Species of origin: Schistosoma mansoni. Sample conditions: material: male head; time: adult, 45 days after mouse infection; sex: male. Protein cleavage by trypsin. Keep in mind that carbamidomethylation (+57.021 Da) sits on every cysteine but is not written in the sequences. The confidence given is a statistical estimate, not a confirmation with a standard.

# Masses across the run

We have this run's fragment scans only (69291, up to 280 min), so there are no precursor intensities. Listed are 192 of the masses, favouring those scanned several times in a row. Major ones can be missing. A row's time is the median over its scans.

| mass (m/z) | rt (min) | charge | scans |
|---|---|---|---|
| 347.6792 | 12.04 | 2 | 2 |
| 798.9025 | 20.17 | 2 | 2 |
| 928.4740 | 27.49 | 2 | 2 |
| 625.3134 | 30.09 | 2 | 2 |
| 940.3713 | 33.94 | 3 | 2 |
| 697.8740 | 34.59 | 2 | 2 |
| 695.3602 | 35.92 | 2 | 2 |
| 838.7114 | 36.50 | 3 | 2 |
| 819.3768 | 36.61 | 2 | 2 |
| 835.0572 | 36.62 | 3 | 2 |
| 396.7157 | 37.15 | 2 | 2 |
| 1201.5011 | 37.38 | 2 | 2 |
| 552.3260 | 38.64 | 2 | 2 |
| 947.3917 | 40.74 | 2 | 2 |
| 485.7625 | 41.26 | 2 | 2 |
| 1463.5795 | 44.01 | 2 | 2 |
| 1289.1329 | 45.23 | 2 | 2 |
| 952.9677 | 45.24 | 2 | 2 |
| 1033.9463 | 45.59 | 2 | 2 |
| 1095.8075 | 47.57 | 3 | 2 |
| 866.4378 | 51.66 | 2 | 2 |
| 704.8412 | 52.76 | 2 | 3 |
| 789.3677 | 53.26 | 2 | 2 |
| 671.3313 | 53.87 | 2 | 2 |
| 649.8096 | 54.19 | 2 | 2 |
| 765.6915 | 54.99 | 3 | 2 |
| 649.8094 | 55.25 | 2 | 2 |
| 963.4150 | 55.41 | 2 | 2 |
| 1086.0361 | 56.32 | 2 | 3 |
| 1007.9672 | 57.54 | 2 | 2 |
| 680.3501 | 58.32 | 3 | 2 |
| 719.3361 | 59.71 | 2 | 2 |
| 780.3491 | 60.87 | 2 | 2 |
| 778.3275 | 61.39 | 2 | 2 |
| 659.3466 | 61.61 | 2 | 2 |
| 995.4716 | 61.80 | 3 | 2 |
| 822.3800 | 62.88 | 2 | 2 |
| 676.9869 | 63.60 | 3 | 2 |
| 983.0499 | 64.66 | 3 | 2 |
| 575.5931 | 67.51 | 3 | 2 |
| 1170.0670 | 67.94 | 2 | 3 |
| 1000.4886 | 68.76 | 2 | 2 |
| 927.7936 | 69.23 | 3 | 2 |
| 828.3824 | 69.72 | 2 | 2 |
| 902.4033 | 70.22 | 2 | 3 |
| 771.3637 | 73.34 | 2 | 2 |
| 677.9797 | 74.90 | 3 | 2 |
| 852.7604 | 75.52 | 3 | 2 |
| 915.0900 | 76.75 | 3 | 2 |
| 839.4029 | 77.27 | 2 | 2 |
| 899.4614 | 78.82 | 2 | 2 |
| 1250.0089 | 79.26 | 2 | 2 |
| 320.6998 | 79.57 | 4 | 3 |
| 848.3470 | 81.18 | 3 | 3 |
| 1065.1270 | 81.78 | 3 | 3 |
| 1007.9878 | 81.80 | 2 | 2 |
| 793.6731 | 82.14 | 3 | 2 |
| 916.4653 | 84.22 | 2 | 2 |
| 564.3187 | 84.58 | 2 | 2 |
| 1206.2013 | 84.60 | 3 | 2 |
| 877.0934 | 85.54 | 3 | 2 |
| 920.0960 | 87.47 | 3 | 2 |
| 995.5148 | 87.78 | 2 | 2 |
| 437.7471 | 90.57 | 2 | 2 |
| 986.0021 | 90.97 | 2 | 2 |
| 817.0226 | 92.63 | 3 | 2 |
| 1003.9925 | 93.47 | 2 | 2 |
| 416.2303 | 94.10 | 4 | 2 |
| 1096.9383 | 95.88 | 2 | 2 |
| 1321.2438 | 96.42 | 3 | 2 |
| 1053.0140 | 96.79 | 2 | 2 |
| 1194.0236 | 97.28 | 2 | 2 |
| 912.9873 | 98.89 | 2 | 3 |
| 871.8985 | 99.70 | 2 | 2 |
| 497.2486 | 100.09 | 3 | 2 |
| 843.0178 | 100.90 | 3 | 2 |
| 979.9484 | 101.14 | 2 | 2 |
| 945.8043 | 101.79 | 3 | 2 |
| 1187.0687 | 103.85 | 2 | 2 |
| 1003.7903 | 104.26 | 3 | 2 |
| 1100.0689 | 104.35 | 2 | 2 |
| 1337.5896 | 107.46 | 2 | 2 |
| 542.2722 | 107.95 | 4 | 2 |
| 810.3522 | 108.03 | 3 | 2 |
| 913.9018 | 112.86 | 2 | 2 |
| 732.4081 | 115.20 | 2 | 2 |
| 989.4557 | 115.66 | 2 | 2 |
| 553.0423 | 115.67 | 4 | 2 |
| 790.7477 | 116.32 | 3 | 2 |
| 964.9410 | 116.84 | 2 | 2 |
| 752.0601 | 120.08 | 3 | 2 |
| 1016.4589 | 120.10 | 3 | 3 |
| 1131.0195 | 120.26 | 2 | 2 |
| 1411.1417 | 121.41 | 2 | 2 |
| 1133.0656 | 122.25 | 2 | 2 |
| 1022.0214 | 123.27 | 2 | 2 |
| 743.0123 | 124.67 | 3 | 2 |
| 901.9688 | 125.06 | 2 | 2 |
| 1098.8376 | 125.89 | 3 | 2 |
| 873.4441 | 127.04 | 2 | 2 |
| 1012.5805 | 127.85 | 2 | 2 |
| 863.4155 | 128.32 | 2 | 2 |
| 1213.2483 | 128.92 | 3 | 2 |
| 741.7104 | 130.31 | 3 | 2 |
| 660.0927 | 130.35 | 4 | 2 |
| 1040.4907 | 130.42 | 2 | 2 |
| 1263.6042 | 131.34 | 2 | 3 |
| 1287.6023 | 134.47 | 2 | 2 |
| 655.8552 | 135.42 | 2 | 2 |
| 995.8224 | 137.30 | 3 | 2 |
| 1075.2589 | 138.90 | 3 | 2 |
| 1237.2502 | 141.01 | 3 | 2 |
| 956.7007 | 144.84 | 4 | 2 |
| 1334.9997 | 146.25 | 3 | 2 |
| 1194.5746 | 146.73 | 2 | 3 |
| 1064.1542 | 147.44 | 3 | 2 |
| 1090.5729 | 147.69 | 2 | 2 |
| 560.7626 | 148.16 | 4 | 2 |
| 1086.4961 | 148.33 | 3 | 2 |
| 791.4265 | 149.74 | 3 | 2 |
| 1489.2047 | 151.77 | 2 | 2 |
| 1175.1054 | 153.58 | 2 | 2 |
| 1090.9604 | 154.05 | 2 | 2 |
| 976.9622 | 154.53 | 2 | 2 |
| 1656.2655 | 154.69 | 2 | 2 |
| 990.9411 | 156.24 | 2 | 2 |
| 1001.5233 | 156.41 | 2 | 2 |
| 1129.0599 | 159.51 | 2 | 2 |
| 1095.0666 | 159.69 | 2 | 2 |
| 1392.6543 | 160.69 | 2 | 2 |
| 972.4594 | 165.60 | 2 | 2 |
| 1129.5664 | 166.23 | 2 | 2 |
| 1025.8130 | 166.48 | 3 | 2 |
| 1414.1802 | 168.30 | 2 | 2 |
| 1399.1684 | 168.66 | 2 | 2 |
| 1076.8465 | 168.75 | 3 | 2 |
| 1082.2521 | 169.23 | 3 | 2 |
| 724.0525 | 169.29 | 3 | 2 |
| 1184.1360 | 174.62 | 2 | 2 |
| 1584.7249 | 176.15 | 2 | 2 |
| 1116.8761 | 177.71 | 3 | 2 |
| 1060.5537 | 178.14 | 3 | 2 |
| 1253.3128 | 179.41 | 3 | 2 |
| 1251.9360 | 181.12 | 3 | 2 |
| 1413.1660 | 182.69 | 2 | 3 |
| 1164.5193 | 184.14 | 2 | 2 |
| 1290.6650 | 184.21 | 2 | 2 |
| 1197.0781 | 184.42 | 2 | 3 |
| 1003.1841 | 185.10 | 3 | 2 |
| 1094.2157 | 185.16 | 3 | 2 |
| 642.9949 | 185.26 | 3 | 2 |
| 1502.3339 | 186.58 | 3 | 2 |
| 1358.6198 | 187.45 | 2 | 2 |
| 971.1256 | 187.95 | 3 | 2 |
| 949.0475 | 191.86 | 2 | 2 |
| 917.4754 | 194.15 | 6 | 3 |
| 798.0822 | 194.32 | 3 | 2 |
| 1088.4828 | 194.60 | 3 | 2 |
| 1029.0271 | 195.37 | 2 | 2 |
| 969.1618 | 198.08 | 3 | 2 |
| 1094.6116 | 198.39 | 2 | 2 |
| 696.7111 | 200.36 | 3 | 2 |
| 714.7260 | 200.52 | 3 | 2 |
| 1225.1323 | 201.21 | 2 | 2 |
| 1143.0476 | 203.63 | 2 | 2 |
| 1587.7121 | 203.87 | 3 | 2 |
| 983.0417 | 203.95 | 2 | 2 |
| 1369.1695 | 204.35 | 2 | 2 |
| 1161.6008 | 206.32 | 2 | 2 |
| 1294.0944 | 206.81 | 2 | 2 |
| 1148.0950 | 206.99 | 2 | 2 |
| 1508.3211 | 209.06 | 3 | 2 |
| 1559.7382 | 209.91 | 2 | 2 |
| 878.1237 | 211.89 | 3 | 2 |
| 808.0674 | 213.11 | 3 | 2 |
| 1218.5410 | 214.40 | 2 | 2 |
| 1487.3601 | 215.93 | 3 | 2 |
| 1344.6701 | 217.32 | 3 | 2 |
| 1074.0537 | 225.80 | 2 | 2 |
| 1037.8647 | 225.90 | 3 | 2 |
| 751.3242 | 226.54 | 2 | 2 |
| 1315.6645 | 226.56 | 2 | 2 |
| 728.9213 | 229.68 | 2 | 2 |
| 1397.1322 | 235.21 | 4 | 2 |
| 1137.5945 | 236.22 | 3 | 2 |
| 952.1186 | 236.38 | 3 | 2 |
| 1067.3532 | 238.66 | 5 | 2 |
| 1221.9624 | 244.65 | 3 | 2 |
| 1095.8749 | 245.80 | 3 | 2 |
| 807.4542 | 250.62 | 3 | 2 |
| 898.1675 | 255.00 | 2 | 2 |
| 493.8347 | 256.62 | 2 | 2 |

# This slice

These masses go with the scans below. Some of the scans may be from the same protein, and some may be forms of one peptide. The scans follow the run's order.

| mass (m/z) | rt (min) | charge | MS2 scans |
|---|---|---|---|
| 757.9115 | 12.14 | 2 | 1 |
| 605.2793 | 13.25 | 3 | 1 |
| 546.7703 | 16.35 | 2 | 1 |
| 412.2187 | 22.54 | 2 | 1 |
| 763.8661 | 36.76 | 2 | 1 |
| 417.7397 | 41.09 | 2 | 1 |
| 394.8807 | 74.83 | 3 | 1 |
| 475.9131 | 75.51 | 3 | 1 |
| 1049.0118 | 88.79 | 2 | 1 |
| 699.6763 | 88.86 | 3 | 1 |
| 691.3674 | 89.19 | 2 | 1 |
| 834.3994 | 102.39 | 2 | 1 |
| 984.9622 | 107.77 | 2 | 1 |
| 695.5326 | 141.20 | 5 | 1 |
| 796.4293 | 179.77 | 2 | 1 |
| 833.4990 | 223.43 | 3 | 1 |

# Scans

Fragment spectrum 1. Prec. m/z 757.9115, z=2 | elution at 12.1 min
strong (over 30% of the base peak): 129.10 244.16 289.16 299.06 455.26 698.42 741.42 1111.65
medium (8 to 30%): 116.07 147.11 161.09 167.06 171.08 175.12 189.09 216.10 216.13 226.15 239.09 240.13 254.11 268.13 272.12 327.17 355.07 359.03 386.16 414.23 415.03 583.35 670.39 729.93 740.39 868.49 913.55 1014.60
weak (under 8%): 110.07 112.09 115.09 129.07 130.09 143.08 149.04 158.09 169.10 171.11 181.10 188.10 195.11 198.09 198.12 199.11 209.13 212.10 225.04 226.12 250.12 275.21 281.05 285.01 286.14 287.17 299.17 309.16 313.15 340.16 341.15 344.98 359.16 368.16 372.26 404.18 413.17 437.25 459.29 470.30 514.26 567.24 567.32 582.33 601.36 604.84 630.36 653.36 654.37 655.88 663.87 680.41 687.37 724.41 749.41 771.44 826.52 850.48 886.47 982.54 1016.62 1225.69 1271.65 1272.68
Proposed sequence: STTNPTSKPAASKPK [99%]
Source protein: Putative histone h1/h5 (G4V6K8)
Matched peaks: y1+ = 147.11; y2+ = 244.16; y3+ = 372.26; y4+ = 459.29; y6+ = 601.36; y7+ = 698.42; y8+ = 826.52; y9+ = 913.55; y10+ = 1014.60; y11+ = 1111.65; y12+ = 1225.69; y13++ = 663.87; b2+ = 189.09; b4+ = 404.18; b13+ = 1271.65; y1-H2O+ = 129.10; y1-NH3+ = 130.09; y2-H2O+ = 226.15; y6-H2O+ = 583.35; y7-H2O+ = 680.41; y12-NH3++ = 604.84; b2-H2O+ = 171.08; b3-H2O+ = 272.12; b4-H2O+ = 386.16; a2+ = 161.09; parent-NH3++ = 749.41; PAA internal = 240.13; PTS-H2O internal = 268.13; PTS internal = 286.14; ASK internal = 287.17; TNP internal = 313.15; PAAS internal = 327.17; PTSK internal = 414.23; PAASK internal = 455.26

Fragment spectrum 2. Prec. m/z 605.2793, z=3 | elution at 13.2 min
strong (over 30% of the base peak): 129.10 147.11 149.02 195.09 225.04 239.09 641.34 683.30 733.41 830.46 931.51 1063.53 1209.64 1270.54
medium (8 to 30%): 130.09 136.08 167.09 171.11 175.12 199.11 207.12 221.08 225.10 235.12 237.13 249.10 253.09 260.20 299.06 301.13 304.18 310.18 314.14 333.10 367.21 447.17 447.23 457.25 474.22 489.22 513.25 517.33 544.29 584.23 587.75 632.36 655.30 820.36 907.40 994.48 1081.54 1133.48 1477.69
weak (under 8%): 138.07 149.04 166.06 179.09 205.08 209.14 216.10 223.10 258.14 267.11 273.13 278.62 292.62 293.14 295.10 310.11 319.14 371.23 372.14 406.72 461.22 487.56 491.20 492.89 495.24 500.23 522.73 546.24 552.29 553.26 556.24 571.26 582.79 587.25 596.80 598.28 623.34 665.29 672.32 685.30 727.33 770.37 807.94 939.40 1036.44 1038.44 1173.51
Proposed sequence: HGHDHVHSHEPPHYK [99%]
Source protein: Putative zinc transporter (A0A3Q0KN89)
Matched peaks: y1+ = 147.11; y2+ = 310.18; y3+ = 447.23; y4+ = 544.29; y5+ = 641.34; y8+ = 994.48; b2+ = 195.09; b4+ = 447.17; b5+ = 584.23; b5++ = 292.62; b6+ = 683.30; b7+ = 820.36; b9++ = 522.73; b10++ = 587.25; b11+ = 1270.54; y1-H2O+ = 129.10; y1-NH3+ = 130.09; b3-H2O+ = 314.14; b6-H2O+ = 665.29; a2+ = 167.09; a5+ = 556.24; a6+ = 655.30; GHD internal = 310.11; HVHS internal = 461.22; HDHV internal = 489.22; HSHE internal = 491.20; PPHY internal = 495.24; immonium Y = 136.08

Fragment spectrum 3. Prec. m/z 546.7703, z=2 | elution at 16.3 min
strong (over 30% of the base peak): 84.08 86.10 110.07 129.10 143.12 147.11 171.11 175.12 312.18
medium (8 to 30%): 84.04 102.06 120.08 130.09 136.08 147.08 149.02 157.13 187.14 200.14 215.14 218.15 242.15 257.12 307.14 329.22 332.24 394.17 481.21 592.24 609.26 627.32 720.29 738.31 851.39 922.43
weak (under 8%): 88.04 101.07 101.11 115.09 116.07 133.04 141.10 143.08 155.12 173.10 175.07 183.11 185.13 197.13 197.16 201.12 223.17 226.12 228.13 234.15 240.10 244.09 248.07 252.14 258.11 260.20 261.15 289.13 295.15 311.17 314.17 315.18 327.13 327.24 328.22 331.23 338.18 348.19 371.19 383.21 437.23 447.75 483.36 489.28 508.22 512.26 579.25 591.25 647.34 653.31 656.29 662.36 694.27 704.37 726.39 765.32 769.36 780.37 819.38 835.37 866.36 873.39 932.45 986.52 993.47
Proposed sequence: VAAIEQSSCK [99%]
Source protein: Putative thioredoxin-like protein (A0A3Q0KNS8)
Matched peaks: y1+ = 147.11; y2+ = 307.14; y3+ = 394.17; y4+ = 481.21; y5+ = 609.26; y6+ = 738.31; y7+ = 851.39; y8+ = 922.43; y9+ = 993.47; b2+ = 171.11; b3+ = 242.15; y1-H2O+ = 129.10; y1-NH3+ = 130.09; y2-H2O+ = 289.13; y5-H2O+ = 591.25; y5-NH3+ = 592.24; y6-H2O+ = 720.29; a2+ = 143.12; AIE internal = 314.17; IEQ internal = 371.19; immonium E-H2O = 84.04; immonium K-NH3 = 84.08; immonium L/I = 86.10; immonium Q = 101.07; immonium K = 101.11; immonium E = 102.06; immonium C(cam) = 133.04

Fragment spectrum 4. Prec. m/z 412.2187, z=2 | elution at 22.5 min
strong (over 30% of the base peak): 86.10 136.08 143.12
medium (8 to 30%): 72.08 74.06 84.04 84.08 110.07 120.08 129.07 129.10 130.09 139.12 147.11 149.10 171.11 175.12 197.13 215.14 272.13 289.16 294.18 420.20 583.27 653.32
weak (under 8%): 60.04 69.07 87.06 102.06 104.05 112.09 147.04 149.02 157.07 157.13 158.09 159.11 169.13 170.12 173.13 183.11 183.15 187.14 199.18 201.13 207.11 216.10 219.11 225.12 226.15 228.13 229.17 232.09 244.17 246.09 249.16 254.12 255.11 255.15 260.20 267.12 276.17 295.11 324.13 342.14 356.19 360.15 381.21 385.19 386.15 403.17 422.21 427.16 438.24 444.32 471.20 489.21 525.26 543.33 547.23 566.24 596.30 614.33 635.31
Proposed sequence: GIGASGSFK [99%]
Source protein: Putative histone h1/h5 (G4V6K8)
Matched peaks: y1+ = 147.11; y2+ = 294.18; y3+ = 381.21; y4+ = 438.24; y5+ = 525.26; y6+ = 596.30; y7+ = 653.32; b2+ = 171.11; b3+ = 228.13; y1-H2O+ = 129.10; y1-NH3+ = 130.09; y2-H2O+ = 276.17; y7-H2O+ = 635.31; a2+ = 143.12; GAS internal = 216.10; SGS internal = 232.09; immonium S = 60.04; immonium K-NH3 = 84.08; immonium L/I = 86.10; immonium F = 120.08

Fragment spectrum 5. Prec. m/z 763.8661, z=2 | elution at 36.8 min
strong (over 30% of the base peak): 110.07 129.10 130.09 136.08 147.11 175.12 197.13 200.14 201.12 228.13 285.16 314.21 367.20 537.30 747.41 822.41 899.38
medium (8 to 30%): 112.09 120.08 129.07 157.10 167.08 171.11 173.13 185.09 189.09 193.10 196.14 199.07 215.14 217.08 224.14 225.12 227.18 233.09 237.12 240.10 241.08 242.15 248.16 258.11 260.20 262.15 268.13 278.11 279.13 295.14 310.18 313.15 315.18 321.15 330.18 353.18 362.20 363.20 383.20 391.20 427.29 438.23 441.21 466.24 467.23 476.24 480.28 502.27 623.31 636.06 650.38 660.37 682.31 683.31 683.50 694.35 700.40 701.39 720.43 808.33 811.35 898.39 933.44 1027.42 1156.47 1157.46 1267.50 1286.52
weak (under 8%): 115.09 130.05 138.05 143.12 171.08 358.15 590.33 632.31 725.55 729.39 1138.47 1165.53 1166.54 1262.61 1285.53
Proposed sequence: YTPSQQGAAFNSGAK [99%]
Source protein: Putative nuclear protein SkiP (A0A3Q0KK55)
Matched peaks: y1+ = 147.11; y4+ = 362.20; y5+ = 476.24; y6+ = 623.31; y7+ = 694.35; y8++ = 383.20; y9+ = 822.41; y13+ = 1262.61; b11+ = 1165.53; y1-H2O+ = 129.10; y1-NH3+ = 130.09; y2-H2O+ = 200.14; y2-NH3+ = 201.12; y10-NH3+ = 933.44; y10-NH3++ = 467.23; a2+ = 237.12; PSQ-H2O internal = 295.14; PSQ internal = 313.15; immonium F = 120.08; immonium Y = 136.08

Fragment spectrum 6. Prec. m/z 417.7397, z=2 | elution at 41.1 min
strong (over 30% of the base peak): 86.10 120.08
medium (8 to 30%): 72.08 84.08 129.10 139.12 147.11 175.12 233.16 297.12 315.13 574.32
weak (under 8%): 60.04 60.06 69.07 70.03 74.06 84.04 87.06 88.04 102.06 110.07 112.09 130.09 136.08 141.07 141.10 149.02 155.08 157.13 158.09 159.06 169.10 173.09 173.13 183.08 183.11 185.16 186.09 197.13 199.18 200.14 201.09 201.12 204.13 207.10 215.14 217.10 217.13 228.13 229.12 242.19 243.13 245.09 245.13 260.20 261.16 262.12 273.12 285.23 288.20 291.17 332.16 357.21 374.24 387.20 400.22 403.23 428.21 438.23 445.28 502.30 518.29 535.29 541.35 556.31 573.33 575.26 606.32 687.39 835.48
Proposed sequence: FIEANLK [95%]
Source protein: Putative thioredoxin-like protein (A0A3Q0KNS8)
Matched peaks: y1+ = 147.11; y2+ = 260.20; y3+ = 374.24; y4+ = 445.28; y5+ = 574.32; b2+ = 261.16; y1-H2O+ = 129.10; y1-NH3+ = 130.09; y2-H2O+ = 242.19; y3-NH3+ = 357.21; y5-H2O+ = 556.31; a2+ = 233.16; AN-CO internal = 158.09; EA-CO internal = 173.09; EA-H2O internal = 183.08; AN internal = 186.09; NL-CO internal = 200.14; EA internal = 201.09; IE-CO internal = 215.14; NL internal = 228.13; IE internal = 243.13; EAN-H2O internal = 297.12; EAN internal = 315.13; immonium E-H2O = 84.04; immonium K-NH3 = 84.08; immonium L/I = 86.10; immonium N = 87.06; immonium E = 102.06; immonium F = 120.08

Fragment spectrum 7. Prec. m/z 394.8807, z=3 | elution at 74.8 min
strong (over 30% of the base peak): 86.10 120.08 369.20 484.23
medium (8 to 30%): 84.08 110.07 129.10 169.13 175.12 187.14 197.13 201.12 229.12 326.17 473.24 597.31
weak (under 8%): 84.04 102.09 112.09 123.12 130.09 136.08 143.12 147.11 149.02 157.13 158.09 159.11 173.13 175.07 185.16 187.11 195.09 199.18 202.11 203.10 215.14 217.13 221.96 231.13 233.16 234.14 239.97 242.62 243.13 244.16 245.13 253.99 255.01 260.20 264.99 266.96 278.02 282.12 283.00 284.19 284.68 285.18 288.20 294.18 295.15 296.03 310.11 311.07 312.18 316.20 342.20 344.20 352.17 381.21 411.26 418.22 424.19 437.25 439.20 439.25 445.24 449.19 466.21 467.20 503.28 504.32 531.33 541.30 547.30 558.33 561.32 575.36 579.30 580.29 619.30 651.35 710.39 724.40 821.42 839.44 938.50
Proposed sequence: FPVEIIN[+0.9840]GHR [99%]
Source protein: Putative thioredoxin-like protein (A0A3Q0KNS8)
Matched peaks: y1+ = 175.12; y2+ = 312.18; y3+ = 369.20; y4+ = 484.23; y4++ = 242.62; y5+ = 597.31; y6+ = 710.39; y7+ = 839.44; y8+ = 938.50; b2+ = 245.13; b3+ = 344.20; b4+ = 473.24; y1-NH3+ = 158.09; y2-NH3+ = 295.15; y3-NH3+ = 352.17; y4-H2O+ = 466.21; y4-NH3+ = 467.20; y7-H2O+ = 821.42; a2+ = 217.13; a3+ = 316.20; a4+ = 445.24; PV-CO internal = 169.13; GH internal = 195.09; PV internal = 197.13; VE-CO internal = 201.12; EI-CO internal = 215.14; VE internal = 229.12; EI internal = 243.13; N[+0.9840]GH internal = 310.11; PVE internal = 326.17; VEI internal = 342.20; PVEI internal = 439.25; immonium E-H2O = 84.04; immonium L/I = 86.10; immonium H = 110.07; immonium R-NH3 = 112.09; immonium F = 120.08

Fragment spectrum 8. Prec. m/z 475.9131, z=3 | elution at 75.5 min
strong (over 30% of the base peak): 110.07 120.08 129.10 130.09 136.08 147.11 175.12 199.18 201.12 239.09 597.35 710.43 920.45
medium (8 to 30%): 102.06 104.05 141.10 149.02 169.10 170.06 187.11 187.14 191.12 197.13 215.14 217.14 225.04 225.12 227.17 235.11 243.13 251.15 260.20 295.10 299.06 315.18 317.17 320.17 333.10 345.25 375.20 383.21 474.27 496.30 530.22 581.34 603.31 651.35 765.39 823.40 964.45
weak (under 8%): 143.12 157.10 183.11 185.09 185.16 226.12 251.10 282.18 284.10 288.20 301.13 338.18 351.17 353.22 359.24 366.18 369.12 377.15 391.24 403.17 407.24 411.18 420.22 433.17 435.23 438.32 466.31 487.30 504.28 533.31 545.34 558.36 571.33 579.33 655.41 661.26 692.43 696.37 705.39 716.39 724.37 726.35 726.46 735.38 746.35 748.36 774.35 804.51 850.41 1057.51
Proposed sequence: APSIHPPYGDMIK [99%]
Source protein: Putative histone h1/h5 (G4V6K8)
Matched peaks: y1+ = 147.11; y2+ = 260.20; y3+ = 391.24; y6+ = 726.35; y7+ = 823.40; y9+ = 1057.51; b2+ = 169.10; y1-H2O+ = 129.10; y1-NH3+ = 130.09; a2+ = 141.10; SIH-H2O internal = 320.17; SIH internal = 338.18; PYGD internal = 433.17; PSIH internal = 435.23; PPYGD internal = 530.22; PPYGDM internal = 661.26; immonium M = 104.05; immonium H = 110.07; immonium Y = 136.08

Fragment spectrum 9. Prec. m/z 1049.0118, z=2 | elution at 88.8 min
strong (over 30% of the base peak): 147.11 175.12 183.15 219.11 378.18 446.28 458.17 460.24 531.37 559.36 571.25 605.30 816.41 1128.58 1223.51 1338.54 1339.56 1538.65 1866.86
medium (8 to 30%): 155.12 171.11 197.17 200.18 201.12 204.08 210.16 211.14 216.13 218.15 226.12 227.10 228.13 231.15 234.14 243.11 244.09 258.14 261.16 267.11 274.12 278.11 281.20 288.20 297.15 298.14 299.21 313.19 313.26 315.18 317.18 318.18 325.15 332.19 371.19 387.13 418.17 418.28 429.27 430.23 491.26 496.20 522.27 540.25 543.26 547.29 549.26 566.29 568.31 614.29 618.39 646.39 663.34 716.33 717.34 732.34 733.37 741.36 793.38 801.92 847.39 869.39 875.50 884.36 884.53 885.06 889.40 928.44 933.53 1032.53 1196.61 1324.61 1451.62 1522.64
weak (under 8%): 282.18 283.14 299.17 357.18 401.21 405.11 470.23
Proposed sequence: KVAFISIDCESNQNLCAK [99%]
Source protein: Putative thioredoxin-like protein (A0A3Q0KNS8)
Matched peaks: y1+ = 147.11; y2+ = 218.15; y3+ = 378.18; y4+ = 491.26; y5+ = 605.30; y6+ = 733.37; y7+ = 847.39; y10+ = 1223.51; y11+ = 1338.54; y12+ = 1451.62; y13+ = 1538.65; b3+ = 299.21; b4+ = 446.28; b5+ = 559.36; b6+ = 646.39; y2-NH3+ = 201.12; y6-NH3+ = 716.33; b2-H2O+ = 210.16; b2-NH3+ = 211.14; b3-H2O+ = 281.20; b3-NH3+ = 282.18; a2+ = 200.18; a4+ = 418.28; a5+ = 531.37; VAF internal = 318.18; AFI internal = 332.19; DCE internal = 405.11; NQNL internal = 470.23

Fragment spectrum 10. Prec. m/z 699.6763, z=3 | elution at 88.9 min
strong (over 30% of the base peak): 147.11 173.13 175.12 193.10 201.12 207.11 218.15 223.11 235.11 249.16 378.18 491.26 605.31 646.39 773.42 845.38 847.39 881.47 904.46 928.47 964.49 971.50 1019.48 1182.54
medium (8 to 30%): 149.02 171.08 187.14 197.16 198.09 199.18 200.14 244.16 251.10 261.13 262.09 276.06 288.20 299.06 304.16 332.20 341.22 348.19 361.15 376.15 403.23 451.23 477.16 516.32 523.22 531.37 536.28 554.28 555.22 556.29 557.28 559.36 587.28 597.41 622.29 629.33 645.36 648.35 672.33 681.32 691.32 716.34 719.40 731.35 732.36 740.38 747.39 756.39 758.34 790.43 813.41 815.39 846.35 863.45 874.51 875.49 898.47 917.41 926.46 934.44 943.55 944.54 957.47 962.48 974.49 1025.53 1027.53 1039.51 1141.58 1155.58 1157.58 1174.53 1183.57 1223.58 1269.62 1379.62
The same neutral mass as scan 9, in a different charge state and at about the same time. Shared peaks include scan 9's b5+, b6+, y1+, y2+, y3+, y4+ and y5+.
Proposed sequence: KVAFISIDCESNQNLCAK [99%]
Source protein: Putative thioredoxin-like protein (A0A3Q0KNS8)
Matched peaks: y1+ = 147.11; y2+ = 218.15; y3+ = 378.18; y4+ = 491.26; y5+ = 605.31; y8+ = 934.44; b5+ = 559.36; b6+ = 646.39; b8+ = 874.51; y2-H2O+ = 200.14; y2-NH3+ = 201.12; y3-NH3+ = 361.15; y6-NH3+ = 716.34; y8-NH3+ = 917.41; a5+ = 531.37; AFI internal = 332.20; FIS internal = 348.19

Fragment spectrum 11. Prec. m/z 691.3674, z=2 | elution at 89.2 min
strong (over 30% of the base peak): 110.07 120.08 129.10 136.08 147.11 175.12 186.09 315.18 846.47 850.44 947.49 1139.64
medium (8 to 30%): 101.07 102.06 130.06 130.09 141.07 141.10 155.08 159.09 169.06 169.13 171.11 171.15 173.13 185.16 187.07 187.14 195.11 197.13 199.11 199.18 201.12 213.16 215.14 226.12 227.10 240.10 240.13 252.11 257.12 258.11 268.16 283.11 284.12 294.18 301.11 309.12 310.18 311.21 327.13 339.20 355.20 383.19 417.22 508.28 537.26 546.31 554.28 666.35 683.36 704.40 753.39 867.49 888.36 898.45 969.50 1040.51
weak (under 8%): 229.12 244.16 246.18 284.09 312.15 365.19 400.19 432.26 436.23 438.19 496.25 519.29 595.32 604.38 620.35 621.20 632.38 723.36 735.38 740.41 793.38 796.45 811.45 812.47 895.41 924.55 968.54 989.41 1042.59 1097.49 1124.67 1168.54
Proposed sequence: NADLTAIHNWVK [99%]
Source protein: Putative thioredoxin-like protein (A0A3Q0KNS8)
Matched peaks: y1+ = 147.11; y2+ = 246.18; y3+ = 432.26; y4+ = 546.31; y5+ = 683.36; y6+ = 796.45; y7+ = 867.49; y8+ = 968.54; b2+ = 186.09; b3+ = 301.11; y1-H2O+ = 129.10; y1-NH3+ = 130.09; y7-NH3+ = 850.44; b2-NH3+ = 169.06; b3-H2O+ = 283.11; b3-NH3+ = 284.09; HNW internal = 438.19; HNWV internal = 537.26; immonium H = 110.07; immonium W = 159.09

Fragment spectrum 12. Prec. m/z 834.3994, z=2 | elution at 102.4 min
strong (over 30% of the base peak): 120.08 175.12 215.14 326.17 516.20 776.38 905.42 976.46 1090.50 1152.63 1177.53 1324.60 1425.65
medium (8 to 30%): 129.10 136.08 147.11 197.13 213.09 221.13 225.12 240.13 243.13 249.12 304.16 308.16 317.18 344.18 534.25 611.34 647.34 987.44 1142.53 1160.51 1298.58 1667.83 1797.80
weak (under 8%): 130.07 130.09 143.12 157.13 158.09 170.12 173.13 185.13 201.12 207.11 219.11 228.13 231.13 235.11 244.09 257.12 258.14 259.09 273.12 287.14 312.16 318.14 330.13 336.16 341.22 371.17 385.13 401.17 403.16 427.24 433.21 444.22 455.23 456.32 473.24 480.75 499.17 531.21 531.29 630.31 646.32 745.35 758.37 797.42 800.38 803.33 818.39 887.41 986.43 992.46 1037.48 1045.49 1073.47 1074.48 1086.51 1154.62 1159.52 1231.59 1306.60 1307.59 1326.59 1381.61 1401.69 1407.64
Proposed sequence: EITFSNAEEITEER [90%]
Source protein: Putative thioredoxin-like protein (A0A3Q0KNS8)
Matched peaks: y1+ = 175.12; y2+ = 304.16; y3+ = 433.21; y4+ = 534.25; y5+ = 647.34; y6+ = 776.38; y7+ = 905.42; y8+ = 976.46; y9+ = 1090.50; y10+ = 1177.53; y11+ = 1324.60; y12+ = 1425.65; b2+ = 243.13; b3+ = 344.18; y1-NH3+ = 158.09; y2-NH3+ = 287.14; y5-NH3+ = 630.31; y6-H2O+ = 758.37; y7-H2O+ = 887.41; y9-NH3+ = 1073.47; y10-H2O+ = 1159.52; y10-NH3+ = 1160.51; y11-H2O+ = 1306.60; y12-H2O+ = 1407.64; b2-H2O+ = 225.12; b3-H2O+ = 326.17; b4-H2O+ = 473.24; b7-H2O+ = 745.35; a2+ = 215.14; FS-CO internal = 207.11; TF-CO internal = 221.13; FS internal = 235.11; TF internal = 249.12; EE internal = 259.09; SNA internal = 273.12; TFS-H2O internal = 318.14; AEE internal = 330.13; TFS internal = 336.16; immonium F = 120.08

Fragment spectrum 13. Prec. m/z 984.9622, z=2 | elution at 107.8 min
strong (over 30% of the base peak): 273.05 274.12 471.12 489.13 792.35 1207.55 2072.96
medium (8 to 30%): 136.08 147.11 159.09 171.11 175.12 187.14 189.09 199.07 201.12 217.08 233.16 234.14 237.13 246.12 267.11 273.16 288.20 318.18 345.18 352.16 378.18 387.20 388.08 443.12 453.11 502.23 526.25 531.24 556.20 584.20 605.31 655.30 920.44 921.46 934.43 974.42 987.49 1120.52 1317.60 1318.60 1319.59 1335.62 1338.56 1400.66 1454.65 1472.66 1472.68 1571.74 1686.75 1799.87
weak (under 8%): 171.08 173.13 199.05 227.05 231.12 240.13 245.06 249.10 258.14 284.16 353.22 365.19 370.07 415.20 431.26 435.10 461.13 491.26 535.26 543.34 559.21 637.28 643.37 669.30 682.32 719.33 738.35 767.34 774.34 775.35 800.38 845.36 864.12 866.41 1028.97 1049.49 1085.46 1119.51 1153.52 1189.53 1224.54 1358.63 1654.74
Against scan 10, this peptide measures about 128.10 Da lighter. Shared peaks include that scan's y1+, y3+, y4+, y5+ and y8+. Shifted by that mass: scan 10's b5+ to 431.26 (b4+ here).
Proposed sequence: VAFISIDCESNQNLCAK [90%]
Source protein: Putative thioredoxin-like protein (A0A3Q0KNS8)
Matched peaks: y1+ = 147.11; y3+ = 378.18; y4+ = 491.26; y5+ = 605.31; y8+ = 934.43; b2+ = 171.11; b3+ = 318.18; b4+ = 431.26; y2-NH3+ = 201.12

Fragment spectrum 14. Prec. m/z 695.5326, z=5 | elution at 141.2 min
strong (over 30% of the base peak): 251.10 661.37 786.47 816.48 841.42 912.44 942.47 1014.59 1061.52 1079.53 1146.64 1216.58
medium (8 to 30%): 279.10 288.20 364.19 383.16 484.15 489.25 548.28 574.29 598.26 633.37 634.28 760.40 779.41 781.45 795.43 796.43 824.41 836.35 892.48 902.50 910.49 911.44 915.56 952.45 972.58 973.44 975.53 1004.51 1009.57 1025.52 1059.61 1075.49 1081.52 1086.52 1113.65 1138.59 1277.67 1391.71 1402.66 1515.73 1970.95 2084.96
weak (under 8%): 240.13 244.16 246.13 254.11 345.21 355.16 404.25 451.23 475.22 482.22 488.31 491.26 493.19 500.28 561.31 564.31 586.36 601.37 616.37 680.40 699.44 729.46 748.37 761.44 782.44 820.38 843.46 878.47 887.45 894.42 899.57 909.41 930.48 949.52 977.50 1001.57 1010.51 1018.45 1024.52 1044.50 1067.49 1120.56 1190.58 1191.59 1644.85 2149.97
Proposed sequence: unknown

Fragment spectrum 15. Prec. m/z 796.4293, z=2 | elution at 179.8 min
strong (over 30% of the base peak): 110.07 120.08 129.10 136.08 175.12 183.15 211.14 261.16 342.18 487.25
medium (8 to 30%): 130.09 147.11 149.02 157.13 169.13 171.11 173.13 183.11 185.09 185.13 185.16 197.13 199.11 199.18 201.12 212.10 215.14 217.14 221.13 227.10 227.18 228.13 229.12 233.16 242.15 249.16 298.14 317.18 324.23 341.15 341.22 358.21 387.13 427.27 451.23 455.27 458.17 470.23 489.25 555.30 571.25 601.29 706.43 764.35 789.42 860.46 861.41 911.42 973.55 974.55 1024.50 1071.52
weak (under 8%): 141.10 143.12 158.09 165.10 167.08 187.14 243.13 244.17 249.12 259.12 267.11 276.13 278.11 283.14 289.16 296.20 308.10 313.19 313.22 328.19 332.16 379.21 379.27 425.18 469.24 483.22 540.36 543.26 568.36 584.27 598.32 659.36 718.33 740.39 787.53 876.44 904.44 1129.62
Proposed sequence: LPLMLLFYNPENK [99%]
Source protein: Putative thioredoxin-like protein (A0A3Q0KNS8)
Matched peaks: y1+ = 147.11; y2+ = 261.16; y4+ = 487.25; y5+ = 601.29; y6+ = 764.35; y7+ = 911.42; y8+ = 1024.50; b2+ = 211.14; b3+ = 324.23; b4+ = 455.27; b5+ = 568.36; y1-H2O+ = 129.10; y1-NH3+ = 130.09; y4-H2O+ = 469.24; y4-NH3+ = 470.23; y5-NH3+ = 584.27; b8-H2O+ = 973.55; a2+ = 183.15; a4+ = 427.27; a5+ = 540.36; NPE internal = 341.15; PLM internal = 342.18; LML internal = 358.21; FYN internal = 425.18; immonium F = 120.08; immonium Y = 136.08

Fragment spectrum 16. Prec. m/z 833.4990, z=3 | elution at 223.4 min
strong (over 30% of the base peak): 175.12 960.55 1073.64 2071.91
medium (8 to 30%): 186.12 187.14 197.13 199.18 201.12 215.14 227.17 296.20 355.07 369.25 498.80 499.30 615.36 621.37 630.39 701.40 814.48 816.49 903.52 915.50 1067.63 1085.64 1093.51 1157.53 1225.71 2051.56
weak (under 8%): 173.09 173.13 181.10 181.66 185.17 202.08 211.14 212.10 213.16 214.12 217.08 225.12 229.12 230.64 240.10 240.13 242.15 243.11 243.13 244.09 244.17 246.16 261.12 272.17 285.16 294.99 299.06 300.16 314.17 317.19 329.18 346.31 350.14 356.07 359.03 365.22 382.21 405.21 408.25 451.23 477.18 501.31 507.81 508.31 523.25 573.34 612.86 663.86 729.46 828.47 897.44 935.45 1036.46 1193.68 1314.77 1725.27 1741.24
Proposed sequence: KAM[+15.9949]LLQLVTAVGALLGSSVSLLAAR [99%]
Source protein: Putative zinc transporter (A0A3Q0KN89)
Matched peaks: y1+ = 175.12; y2+ = 246.16; y3+ = 317.19; y6+ = 630.39; y7+ = 729.46; y8+ = 816.49; y9+ = 903.52; y10+ = 960.55; y11+ = 1073.64; y14+ = 1314.77; b5+ = 573.34; b6+ = 701.40; b7+ = 814.48; b9++ = 507.81; b10+ = 1085.64; b12++ = 621.37; b9-H2O++ = 498.80; b9-NH3++ = 499.30; b10-H2O+ = 1067.63; b12-NH3++ = 612.86; TA internal = 173.09; VT-CO internal = 173.13; LV-CO internal = 185.17; LL-CO internal = 199.18; VT internal = 201.12; LV internal = 213.16; LL internal = 227.17; LQ internal = 242.15; M[+15.9949]L internal = 261.12; LLAA internal = 369.25

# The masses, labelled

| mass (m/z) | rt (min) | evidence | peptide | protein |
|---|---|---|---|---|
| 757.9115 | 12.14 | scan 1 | STTNPTSKPAASKPK | Putative histone h1/h5 (G4V6K8) |
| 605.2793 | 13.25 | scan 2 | HGHDHVHSHEPPHYK | Putative zinc transporter (A0A3Q0KN89) |
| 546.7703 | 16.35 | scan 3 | VAAIEQSSCK | Putative thioredoxin-like protein (A0A3Q0KNS8) |
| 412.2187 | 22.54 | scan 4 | GIGASGSFK | Putative histone h1/h5 (G4V6K8) |
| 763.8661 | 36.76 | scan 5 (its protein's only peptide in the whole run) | YTPSQQGAAFNSGAK | Putative nuclear protein SkiP (A0A3Q0KK55) (rests on one peptide) |
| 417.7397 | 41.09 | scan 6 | FIEANLK | Putative thioredoxin-like protein (A0A3Q0KNS8) |
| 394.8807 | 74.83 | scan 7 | FPVEIIN[+0.9840]GHR | Putative thioredoxin-like protein (A0A3Q0KNS8) |
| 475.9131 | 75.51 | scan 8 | APSIHPPYGDMIK | Putative histone h1/h5 (G4V6K8) |
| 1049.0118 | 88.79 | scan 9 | KVAFISIDCESNQNLCAK | Putative thioredoxin-like protein (A0A3Q0KNS8) |
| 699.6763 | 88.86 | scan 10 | KVAFISIDCESNQNLCAK | Putative thioredoxin-like protein (A0A3Q0KNS8) |
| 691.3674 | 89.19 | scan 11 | NADLTAIHNWVK | Putative thioredoxin-like protein (A0A3Q0KNS8) |
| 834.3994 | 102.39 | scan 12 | EITFSNAEEITEER | Putative thioredoxin-like protein (A0A3Q0KNS8) |
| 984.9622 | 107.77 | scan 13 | VAFISIDCESNQNLCAK | Putative thioredoxin-like protein (A0A3Q0KNS8) |
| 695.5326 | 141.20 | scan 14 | unknown | - |
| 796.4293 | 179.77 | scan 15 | LPLMLLFYNPENK | Putative thioredoxin-like protein (A0A3Q0KNS8) |
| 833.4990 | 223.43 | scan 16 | KAM[+15.9949]LLQLVTAVGALLGSSVSLLAAR | Putative zinc transporter (A0A3Q0KN89) |

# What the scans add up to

- Scans 1, 4 and 8: 3 peptides of Putative histone h1/h5 (G4V6K8). These scans cover residues 29-41, 94-102 and 140-154 of its 193 residues.
- Scans 2 and 16: 2 peptides of Putative zinc transporter (A0A3Q0KN89). These scans cover residues 19-33 and 267-291 of its 383 residues.
- Scans 3, 6, 7, 9, 10, 11, 12, 13 and 15: 8 peptides of Putative thioredoxin-like protein (A0A3Q0KNS8). These scans cover residues 76-93, 127-143, 181-190, 222-233 and 242-268 of its 404 residues.